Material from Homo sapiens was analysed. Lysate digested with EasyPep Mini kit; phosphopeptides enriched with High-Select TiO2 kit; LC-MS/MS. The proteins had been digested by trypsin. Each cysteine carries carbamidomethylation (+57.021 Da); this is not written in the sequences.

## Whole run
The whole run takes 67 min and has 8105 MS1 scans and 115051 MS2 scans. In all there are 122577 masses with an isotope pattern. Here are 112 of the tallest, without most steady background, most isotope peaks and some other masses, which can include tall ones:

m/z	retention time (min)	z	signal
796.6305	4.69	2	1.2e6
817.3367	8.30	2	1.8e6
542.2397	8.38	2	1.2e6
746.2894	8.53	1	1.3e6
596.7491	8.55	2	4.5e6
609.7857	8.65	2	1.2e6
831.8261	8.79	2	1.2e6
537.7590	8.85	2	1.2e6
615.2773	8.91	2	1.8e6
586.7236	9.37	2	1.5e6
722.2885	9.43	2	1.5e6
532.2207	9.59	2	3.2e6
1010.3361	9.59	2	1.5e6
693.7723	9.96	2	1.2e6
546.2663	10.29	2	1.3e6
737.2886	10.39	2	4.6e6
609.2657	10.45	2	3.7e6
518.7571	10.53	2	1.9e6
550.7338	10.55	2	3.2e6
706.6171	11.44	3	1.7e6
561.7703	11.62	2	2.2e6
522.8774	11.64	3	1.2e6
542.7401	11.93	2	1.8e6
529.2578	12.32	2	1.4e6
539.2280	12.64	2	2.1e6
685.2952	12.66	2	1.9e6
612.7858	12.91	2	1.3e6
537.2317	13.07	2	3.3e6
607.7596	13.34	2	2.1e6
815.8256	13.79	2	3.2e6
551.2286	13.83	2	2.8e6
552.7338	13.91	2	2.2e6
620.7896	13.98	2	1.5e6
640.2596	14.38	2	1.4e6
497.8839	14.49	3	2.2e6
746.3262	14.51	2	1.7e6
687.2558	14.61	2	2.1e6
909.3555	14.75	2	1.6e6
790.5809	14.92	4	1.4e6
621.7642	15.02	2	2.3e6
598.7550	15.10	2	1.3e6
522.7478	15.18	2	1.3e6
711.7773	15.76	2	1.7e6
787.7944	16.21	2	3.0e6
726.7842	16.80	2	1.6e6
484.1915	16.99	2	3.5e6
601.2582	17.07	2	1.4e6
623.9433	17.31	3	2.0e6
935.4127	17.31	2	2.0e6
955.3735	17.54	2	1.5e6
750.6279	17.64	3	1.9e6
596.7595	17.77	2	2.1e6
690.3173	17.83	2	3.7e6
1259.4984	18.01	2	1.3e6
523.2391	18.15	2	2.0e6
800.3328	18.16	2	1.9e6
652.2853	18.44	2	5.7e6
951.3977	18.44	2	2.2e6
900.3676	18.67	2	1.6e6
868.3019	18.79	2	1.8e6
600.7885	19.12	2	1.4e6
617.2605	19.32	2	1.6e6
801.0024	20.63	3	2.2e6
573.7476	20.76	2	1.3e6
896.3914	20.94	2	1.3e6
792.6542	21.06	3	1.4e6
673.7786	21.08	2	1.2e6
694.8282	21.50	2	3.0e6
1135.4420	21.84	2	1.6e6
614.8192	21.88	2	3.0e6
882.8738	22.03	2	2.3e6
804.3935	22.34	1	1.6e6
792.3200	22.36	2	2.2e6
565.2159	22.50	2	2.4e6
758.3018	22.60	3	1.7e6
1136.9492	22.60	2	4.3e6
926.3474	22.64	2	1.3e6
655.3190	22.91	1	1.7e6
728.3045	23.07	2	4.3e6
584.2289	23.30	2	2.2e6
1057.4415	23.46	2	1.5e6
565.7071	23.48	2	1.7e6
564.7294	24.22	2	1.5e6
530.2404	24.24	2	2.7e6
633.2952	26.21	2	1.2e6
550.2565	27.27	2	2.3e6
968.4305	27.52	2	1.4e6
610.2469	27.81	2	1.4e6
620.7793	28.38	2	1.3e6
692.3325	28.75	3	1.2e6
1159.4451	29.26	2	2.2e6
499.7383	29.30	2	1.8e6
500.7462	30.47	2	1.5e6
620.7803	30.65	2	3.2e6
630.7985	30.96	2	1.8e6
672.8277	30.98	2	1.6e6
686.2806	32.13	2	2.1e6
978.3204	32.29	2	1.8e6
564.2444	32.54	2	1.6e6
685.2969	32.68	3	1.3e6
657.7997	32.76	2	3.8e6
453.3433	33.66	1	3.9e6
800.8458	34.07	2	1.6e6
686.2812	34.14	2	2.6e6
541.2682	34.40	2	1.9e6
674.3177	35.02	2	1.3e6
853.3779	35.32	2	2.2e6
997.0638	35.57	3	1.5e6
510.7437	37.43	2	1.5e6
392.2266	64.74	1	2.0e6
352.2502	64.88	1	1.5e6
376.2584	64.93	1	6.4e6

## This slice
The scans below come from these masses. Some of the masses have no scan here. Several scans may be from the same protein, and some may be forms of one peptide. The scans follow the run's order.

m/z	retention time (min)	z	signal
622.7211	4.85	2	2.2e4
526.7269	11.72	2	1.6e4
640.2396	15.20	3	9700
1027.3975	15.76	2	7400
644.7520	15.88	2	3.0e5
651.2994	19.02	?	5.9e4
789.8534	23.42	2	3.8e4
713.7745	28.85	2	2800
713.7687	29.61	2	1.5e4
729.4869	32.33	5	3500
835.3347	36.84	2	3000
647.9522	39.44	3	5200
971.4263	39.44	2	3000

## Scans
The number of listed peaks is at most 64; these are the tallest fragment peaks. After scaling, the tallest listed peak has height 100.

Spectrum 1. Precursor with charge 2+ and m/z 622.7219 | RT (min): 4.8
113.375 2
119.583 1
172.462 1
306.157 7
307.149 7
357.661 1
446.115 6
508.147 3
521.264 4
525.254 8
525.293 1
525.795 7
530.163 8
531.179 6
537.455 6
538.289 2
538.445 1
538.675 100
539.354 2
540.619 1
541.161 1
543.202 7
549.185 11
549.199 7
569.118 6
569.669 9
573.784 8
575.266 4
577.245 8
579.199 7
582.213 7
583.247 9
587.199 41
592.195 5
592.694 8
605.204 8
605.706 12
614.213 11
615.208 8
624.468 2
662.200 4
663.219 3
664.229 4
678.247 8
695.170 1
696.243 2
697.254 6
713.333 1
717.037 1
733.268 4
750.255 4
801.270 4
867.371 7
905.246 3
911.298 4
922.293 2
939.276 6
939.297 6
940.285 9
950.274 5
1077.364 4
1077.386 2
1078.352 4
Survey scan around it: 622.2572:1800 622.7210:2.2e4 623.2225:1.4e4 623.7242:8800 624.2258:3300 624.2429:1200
What it could be:
- APHY[Phospho]NSCCR, probability 99%
Annotation: {"y(7) 2+": 538.675, "y(8) 2+": 587.199, "b(4)": 549.185, "precursor-NH3 2+": 614.213, "y(5)-H2O": 678.247, "y(7)-NH3 2+": 530.163, "b(3)": 306.157, "y(4)": 582.213, "b(4)-H2O": 531.179, "y(6)": 939.276, "b(6)": 750.255, "b(5)": 663.219, "y(5)": 696.243}

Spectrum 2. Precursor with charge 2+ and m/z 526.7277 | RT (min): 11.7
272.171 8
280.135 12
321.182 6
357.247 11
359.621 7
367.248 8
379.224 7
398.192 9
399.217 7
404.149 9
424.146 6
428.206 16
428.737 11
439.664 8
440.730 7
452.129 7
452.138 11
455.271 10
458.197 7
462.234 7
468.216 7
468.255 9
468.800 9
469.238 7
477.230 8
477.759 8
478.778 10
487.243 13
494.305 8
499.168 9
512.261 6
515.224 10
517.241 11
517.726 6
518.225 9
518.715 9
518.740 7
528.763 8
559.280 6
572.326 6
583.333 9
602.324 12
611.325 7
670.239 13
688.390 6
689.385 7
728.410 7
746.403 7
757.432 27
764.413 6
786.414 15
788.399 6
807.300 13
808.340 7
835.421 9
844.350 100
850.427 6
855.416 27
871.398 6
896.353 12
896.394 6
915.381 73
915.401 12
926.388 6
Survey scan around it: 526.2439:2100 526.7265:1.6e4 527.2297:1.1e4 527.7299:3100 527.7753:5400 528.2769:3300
What it could be:
- HAY[Phospho]FAHAR, probability 99%
Annotation: {"y(6)": 844.350, "y(7)": 915.381, "b(5)": 670.239, "b(6)": 807.300, "b(6) 2+": 404.149, "b(7) 2+": 439.664, "y(7) 2+": 458.197, "b(3)": 452.129, "precursor-H2O 2+": 517.726, "a(3)": 424.146}

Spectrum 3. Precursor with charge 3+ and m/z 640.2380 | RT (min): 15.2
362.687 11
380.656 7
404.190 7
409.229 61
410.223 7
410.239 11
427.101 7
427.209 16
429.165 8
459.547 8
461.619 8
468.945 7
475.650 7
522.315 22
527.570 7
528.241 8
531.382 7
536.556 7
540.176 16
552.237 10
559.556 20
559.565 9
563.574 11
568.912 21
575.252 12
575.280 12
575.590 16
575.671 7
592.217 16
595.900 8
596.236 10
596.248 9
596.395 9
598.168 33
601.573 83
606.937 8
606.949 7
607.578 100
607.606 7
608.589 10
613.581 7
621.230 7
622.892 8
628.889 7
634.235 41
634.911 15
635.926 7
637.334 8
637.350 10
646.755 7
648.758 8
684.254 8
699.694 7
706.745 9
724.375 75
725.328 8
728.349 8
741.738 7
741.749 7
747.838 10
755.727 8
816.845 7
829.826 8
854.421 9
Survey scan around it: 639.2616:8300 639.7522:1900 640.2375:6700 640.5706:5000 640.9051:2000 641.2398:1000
What it could be:
- GSS[Phospho]DGRGS[Phospho]DSESDLPHR, probability 30%
- GS[Phospho]SDGRGS[Phospho]DSESDLPHR, probability 25%
- GS[Phospho]S[Phospho]DGRGSDSESDLPHR, probability 20%
The doubt is over which residue is modified.
Annotation, assuming the first: {"precursor-H3PO4 3+": 607.578, "y(6)": 724.375, "y(3)": 409.229, "precursor-H2O 3+": 634.235, "b(11) 2+": 598.168, "y(4)": 522.315, "y(15) 3+": 592.217, "y(7) 2+": 427.209, "y(6) 2+": 362.687, "b(14)-H3PO4 2+": 706.745, "y(9) 2+": 528.241, "y(5)": 637.334, "b(14) 2+": 755.727, "y(16) 3+": 621.230}

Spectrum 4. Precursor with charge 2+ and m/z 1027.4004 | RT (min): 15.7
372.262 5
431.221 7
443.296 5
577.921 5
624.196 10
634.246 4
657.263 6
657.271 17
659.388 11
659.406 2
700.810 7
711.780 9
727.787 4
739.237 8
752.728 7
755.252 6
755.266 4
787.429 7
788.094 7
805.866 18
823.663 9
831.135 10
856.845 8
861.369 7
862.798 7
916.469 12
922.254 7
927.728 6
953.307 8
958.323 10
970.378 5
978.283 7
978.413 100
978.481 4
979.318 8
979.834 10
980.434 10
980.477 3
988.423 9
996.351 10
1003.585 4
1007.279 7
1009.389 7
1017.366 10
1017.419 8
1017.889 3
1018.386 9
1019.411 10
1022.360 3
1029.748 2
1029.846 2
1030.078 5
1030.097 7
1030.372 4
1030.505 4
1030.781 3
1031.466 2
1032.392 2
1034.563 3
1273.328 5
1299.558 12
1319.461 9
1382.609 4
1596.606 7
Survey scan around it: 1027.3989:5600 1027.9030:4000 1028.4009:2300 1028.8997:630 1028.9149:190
What it could be:
- S[Phospho]EEISES[Phospho]ESEETNAPKK, probability 25%
- S[Phospho]EEISESES[Phospho]EETNAPKK, probability 25%
- SEEIS[Phospho]ESES[Phospho]EETNAPKK, probability 25%
- SEEIS[Phospho]ES[Phospho]ESEETNAPKK, probability 15%
The doubt is over which residue is modified.
Annotation, assuming the first: {"precursor-H3PO4 2+": 978.413, "y(14)-H2O 2+": 805.866, "b(6)-H3PO4": 657.271, "y(8)": 916.469, "y(11)": 1299.558, "precursor-H2O 2+": 1018.386, "b(8)-H3PO4": 953.307, "y(7)": 787.429, "b(7)": 922.254, "b(6)": 755.252, "y(3)": 372.262, "y(4)": 443.296}

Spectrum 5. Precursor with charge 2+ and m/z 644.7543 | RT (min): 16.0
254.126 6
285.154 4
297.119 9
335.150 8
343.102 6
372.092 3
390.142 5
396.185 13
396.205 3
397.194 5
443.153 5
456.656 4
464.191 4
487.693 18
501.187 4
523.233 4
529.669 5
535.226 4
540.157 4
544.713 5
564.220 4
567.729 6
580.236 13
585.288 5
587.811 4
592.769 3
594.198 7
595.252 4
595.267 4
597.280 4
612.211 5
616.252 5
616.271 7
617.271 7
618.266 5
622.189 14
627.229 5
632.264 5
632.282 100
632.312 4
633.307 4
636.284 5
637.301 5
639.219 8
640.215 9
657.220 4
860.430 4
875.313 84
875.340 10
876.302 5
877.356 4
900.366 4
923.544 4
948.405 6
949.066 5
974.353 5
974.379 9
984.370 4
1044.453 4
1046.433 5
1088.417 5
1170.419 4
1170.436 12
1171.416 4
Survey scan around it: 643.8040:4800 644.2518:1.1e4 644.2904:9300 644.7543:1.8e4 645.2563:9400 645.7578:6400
What it could be:
- EANVY[Phospho]PAECR, probability 99%
Annotation: {"y(5)": 632.282, "y(6)": 875.313, "y(7) 2+": 487.693, "y(9) 2+": 580.236, "b(4)-H2O": 396.185, "y(7)": 974.379, "b(3)-H2O": 297.119, "y(2)": 335.150, "b(5)-H2O": 639.219, "internal VY[Phospho]": 343.102, "y(8) 2+": 544.713, "y(8)": 1088.417, "y(4)": 535.226, "y(3)": 464.191, "b(5)": 657.220, "internal ANV": 285.154}

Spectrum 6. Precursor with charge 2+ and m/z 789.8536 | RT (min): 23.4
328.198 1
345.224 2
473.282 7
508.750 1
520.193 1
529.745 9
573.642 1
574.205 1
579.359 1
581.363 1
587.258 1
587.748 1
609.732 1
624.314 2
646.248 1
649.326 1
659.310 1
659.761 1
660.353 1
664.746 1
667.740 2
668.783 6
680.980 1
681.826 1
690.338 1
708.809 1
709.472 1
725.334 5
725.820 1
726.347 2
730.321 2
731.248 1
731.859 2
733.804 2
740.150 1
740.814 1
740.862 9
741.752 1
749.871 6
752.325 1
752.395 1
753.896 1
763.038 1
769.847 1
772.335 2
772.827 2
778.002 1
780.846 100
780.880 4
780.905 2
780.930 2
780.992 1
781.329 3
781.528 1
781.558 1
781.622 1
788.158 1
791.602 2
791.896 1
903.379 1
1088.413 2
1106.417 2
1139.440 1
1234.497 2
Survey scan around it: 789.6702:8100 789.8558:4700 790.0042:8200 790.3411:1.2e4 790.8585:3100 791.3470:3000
What it could be:
- ELYDRY[Phospho]GEQGLR, probability 99%
Annotation: {"precursor-H2O 2+": 780.846, "precursor-H3PO4 2+": 740.862, "y(8) 2+": 529.745, "y(4)": 473.282, "y(10) 2+": 668.783, "y(11) 2+": 725.334, "precursor-NH3 2+": 781.329, "b(8)": 1106.417, "b(9)": 1234.497, "b(8)-H2O": 1088.413, "y(3)": 345.224, "b(10) 2+": 646.248, "y(3)-NH3": 328.198, "b(5)-H2O": 659.310, "y(9) 2+": 587.258}

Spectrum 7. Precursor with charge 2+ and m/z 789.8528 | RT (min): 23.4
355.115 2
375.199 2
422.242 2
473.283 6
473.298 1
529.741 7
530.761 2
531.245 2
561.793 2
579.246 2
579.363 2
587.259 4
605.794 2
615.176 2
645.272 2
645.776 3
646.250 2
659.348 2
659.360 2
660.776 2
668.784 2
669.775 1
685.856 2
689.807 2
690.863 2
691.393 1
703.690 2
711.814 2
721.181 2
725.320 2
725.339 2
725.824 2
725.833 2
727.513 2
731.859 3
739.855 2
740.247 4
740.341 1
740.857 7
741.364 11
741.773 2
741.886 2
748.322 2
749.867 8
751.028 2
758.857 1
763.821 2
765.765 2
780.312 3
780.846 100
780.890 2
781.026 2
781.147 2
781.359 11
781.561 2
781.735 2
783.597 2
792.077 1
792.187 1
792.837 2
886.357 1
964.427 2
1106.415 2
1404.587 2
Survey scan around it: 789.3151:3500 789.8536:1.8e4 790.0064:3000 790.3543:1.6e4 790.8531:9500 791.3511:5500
The same precursor as scan 6 and at about the same time. Shared peaks include scan 6's b(8), b(10) 2+, y(4), y(8) 2+, y(9) 2+, y(10) 2+ and y(11) 2+.
What it could be:
- ELYDRY[Phospho]GEQGLR, probability 99%
Annotation: {"precursor-H2O 2+": 780.846, "precursor-H3PO4 2+ iso1": 741.364, "precursor-H3PO4 2+": 740.857, "y(8) 2+": 529.741, "y(4)": 473.283, "y(9) 2+": 587.259, "b(10) 2+": 646.250, "y(6)": 659.348, "b(11)": 1404.587, "b(8)": 1106.415, "y(11) 2+": 725.339, "y(10) 2+": 668.784}

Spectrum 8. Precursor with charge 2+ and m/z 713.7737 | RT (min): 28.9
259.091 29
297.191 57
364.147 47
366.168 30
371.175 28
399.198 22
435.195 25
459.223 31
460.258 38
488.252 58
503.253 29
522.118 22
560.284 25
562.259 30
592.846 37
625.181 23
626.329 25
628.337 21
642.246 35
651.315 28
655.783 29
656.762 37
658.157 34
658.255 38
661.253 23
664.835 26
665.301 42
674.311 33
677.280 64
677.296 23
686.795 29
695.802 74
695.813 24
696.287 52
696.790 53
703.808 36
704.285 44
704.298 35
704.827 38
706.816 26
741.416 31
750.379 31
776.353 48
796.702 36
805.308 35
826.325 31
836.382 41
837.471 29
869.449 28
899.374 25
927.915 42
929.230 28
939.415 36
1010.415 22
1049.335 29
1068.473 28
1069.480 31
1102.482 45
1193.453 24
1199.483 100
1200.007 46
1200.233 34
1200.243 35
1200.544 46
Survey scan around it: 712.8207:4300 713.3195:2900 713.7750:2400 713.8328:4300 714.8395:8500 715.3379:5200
What it could be:
- SFEEEFGTAS[Phospho]DK, probability 65%
- SFEEEFGT[Phospho]ASDK, probability 20%
The doubt is over which residue is modified.
Annotation, assuming the first: {"b(3)": 364.147, "y(8)-H3PO4": 836.382, "y(6)": 658.255, "y(7)": 805.308, "b(7)": 826.325, "y(5)-H3PO4": 503.253, "y(11)-H2O 2+": 661.253}
Likely interfering peptide: GPGLYYVDSEGNR [z=2] - b(5) 488.252, y(5) 562.259, b(6) 651.315, y(6) 677.280, b(7) 750.379, y(7) 776.353, y(8) 939.415, y(9) 1102.482

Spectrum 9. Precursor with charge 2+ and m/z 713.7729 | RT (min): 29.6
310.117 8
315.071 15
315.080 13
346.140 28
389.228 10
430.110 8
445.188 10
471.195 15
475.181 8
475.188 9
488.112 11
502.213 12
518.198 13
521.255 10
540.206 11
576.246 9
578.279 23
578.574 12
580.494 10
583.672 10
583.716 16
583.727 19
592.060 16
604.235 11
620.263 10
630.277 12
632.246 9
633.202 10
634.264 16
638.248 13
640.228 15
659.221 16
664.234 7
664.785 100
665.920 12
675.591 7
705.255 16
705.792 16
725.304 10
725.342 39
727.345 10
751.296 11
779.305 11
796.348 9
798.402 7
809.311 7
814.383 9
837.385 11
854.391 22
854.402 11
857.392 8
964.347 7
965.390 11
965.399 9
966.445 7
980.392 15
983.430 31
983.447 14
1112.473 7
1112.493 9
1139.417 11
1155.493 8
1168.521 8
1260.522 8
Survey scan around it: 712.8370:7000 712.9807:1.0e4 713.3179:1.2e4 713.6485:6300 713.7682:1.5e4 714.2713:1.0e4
What it could be:
- S[Phospho]FEEEFGTASDK, probability 99%
Annotation: {"precursor-H3PO4 2+": 664.785, "y(7)": 725.342, "y(9)": 983.430, "b(3)-H3PO4": 346.140, "y(6)": 578.279, "y(8)": 854.391, "precursor-NH3 2+": 705.255, "b(9)-H3PO4": 980.392, "b(2)": 315.071, "y(11) 2+": 630.277, "b(5)-H3PO4": 604.235, "b(6)-H3PO4": 751.296, "y(5)": 521.255, "b(4)-H3PO4": 475.181, "y(10)": 1112.473}

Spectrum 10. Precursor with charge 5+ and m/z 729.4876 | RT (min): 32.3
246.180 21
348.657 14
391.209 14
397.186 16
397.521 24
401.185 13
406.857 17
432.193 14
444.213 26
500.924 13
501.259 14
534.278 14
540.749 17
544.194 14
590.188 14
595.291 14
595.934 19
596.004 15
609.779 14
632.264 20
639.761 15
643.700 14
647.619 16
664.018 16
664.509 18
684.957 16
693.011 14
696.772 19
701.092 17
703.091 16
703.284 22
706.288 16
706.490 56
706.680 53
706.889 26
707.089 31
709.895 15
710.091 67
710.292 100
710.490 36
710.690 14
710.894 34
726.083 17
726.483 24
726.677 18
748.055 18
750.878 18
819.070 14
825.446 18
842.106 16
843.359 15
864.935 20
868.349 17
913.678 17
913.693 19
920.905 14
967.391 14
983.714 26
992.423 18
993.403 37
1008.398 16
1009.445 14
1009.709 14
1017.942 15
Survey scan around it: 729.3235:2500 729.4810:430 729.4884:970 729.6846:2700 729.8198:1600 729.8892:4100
What it could be: not identified

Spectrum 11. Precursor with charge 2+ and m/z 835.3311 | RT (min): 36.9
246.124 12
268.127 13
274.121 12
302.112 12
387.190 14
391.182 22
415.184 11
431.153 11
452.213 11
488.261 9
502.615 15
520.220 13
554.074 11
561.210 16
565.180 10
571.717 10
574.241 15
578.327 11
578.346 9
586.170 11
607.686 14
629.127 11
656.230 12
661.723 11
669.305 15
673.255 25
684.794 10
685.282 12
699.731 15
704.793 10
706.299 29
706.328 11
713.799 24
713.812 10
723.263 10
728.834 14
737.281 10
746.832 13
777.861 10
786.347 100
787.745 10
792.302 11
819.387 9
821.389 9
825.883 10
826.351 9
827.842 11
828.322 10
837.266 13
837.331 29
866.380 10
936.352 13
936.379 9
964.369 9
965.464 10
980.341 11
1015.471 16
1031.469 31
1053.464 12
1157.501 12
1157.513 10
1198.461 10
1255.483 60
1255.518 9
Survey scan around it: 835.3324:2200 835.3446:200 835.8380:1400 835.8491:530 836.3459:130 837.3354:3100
What it could be:
- DEGIGS[Phospho]PDIWEDEK, probability 90%
Annotation: {"precursor-H3PO4 2+": 786.347, "y(10)": 1255.483, "y(8)": 1031.469, "y(5)": 706.299, "y(3)": 391.182, "y(13)-H3PO4 2+": 728.834, "a(4)": 387.190, "y(4)": 520.220, "b(4)": 415.184, "internal WED": 431.153, "y(11) 2+": 684.794, "b(9)-H3PO4": 866.380, "y(9)": 1198.461, "y(12)-NH3 2+": 704.793, "y(10)-H3PO4": 1157.513, "b(9)": 964.369, "y(6)": 819.387}

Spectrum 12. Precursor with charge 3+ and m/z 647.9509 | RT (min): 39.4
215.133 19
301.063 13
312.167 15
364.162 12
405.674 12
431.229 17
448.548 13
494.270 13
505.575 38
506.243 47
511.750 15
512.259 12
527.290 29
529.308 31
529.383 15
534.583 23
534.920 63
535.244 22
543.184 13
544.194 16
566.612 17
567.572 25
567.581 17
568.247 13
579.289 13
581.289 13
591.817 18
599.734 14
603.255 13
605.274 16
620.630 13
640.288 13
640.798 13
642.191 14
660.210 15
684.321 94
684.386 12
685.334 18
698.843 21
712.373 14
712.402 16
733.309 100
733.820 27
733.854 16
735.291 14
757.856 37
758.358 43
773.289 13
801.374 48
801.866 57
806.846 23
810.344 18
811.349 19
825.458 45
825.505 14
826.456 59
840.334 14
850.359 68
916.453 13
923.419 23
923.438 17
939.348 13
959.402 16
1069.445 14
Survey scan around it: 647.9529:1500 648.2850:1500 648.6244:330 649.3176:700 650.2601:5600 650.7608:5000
What it could be:
- EISFAY[Phospho]EVLS[Phospho]NPEKR, probability 99%
Annotation: {"y(11) 2+": 733.309, "y(11)-H3PO4 2+": 684.321, "y(13) 2+": 850.359, "y(13)-H3PO4 2+": 801.374, "y(7)-H3PO4": 825.458, "y(12)-H3PO4 2+ iso1": 758.358, "y(12)-H3PO4 2+": 757.856, "y(4)": 529.308, "y(9)-H3PO4 2+": 527.290, "y(12) 2+": 806.846, "y(6) iso1": 811.349, "y(6)": 810.344, "y(7)": 923.438, "y(8) 2+": 511.750, "y(6)-H3PO4": 712.373, "b(6)-H2O": 773.289, "internal AY[Phospho]EV": 543.184, "y(6) 2+": 405.674}

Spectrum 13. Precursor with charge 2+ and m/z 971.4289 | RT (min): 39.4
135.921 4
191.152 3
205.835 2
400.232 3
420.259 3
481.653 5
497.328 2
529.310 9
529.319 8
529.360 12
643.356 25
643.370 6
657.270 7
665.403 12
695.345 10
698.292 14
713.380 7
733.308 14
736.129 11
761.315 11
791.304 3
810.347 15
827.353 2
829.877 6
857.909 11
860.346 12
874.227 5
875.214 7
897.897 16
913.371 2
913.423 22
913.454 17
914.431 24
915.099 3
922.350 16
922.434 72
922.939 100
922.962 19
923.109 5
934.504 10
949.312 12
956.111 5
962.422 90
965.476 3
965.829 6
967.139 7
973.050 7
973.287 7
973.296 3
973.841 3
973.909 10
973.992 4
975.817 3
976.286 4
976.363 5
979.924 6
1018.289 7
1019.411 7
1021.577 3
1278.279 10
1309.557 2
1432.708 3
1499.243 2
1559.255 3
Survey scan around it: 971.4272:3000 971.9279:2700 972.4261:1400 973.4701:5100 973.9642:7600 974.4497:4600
The same neutral mass as scan 12, at another charge and at about the same time. The peaks in common include that scan's y(4), y(6) and y(11) 2+.
What it could be:
- EISFAY[Phospho]EVLS[Phospho]NPEKR, probability 98%
Annotation: {"precursor-H3PO4 2+ iso1": 922.939, "precursor-H2O 2+": 962.422, "precursor-H3PO4 2+": 922.434, "y(5)": 643.356, "y(14)-H2O 2+": 897.897, "y(6)": 810.347, "y(11) 2+": 733.308, "y(14)-H3PO4 2+": 857.909, "y(4)": 529.310, "b(8)": 1019.411, "b(6)": 791.304}

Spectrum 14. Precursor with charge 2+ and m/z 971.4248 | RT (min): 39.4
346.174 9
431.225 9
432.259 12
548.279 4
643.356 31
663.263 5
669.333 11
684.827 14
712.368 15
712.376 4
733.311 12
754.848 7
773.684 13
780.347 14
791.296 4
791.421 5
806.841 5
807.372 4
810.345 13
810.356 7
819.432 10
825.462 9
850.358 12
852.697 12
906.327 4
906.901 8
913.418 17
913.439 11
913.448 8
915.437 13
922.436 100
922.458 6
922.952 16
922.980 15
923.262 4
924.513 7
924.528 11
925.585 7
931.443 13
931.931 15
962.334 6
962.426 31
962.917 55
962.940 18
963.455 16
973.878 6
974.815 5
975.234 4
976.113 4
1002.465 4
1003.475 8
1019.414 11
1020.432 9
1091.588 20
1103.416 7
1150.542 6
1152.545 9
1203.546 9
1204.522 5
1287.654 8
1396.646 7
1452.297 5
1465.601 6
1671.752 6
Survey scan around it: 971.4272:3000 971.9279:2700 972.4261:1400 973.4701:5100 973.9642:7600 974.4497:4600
The same neutral mass as scan 12, in a different charge state and at about the same time. The peaks in common include scan 12's y(6), y(11) 2+, y(12) 2+ and y(13) 2+.
What it could be:
- EISFAY[Phospho]EVLS[Phospho]NPEKR, probability 99%
Annotation: {"precursor-H3PO4 2+": 922.436, "precursor-NH3 2+": 962.917, "precursor-H2O 2+": 962.426, "y(5)": 643.356, "y(6)": 810.345, "y(11) 2+": 733.311, "y(3)": 432.259, "y(13) 2+": 850.358, "b(8)": 1019.414, "y(8)-H3PO4": 924.528, "y(7)-H3PO4": 825.462, "y(14) 2+": 906.901, "y(11)": 1465.601, "y(12) 2+": 806.841, "b(6)": 791.296, "b(5)": 548.279, "y(6)-H3PO4": 712.376}

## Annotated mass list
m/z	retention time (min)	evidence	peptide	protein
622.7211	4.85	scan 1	APHY[Phospho]NSCCR	SCNM1
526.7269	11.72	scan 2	HAY[Phospho]FAHAR	CRNKL1
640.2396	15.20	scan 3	GSS[Phospho]DGRGS[Phospho]DSESDLPHR (only a guess)	LIMCH1, if the peptide is right
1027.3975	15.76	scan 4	S[Phospho]EEISES[Phospho]ESEETNAPKK (site uncertain)	ATN1
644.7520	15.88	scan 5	EANVY[Phospho]PAECR	POLR1B
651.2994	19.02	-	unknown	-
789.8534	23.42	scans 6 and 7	ELYDRY[Phospho]GEQGLR	DNAJA2
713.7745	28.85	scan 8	SFEEEFGTAS[Phospho]DK (site uncertain)	CRNKL1
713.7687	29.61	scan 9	S[Phospho]FEEEFGTASDK	CRNKL1
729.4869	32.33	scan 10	unknown	-
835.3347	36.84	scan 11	DEGIGS[Phospho]PDIWEDEK	TFAP4
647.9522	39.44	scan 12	EISFAY[Phospho]EVLS[Phospho]NPEKR	DNAJA2
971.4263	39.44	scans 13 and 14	EISFAY[Phospho]EVLS[Phospho]NPEKR	DNAJA2

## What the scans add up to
- Scans 2, 8 and 9: 2 peptides of Crooked neck-like protein 1 (CRNKL1, Q9BZJ0). These scans cover residues 389-396 and 760-771 of its 848 residues.
- Scans 6, 7, 12, 13 and 14: 2 peptides of DnaJ homolog subfamily A member 2 (DNAJA2, O60884). These scans cover residues 49-75 of its 412 residues.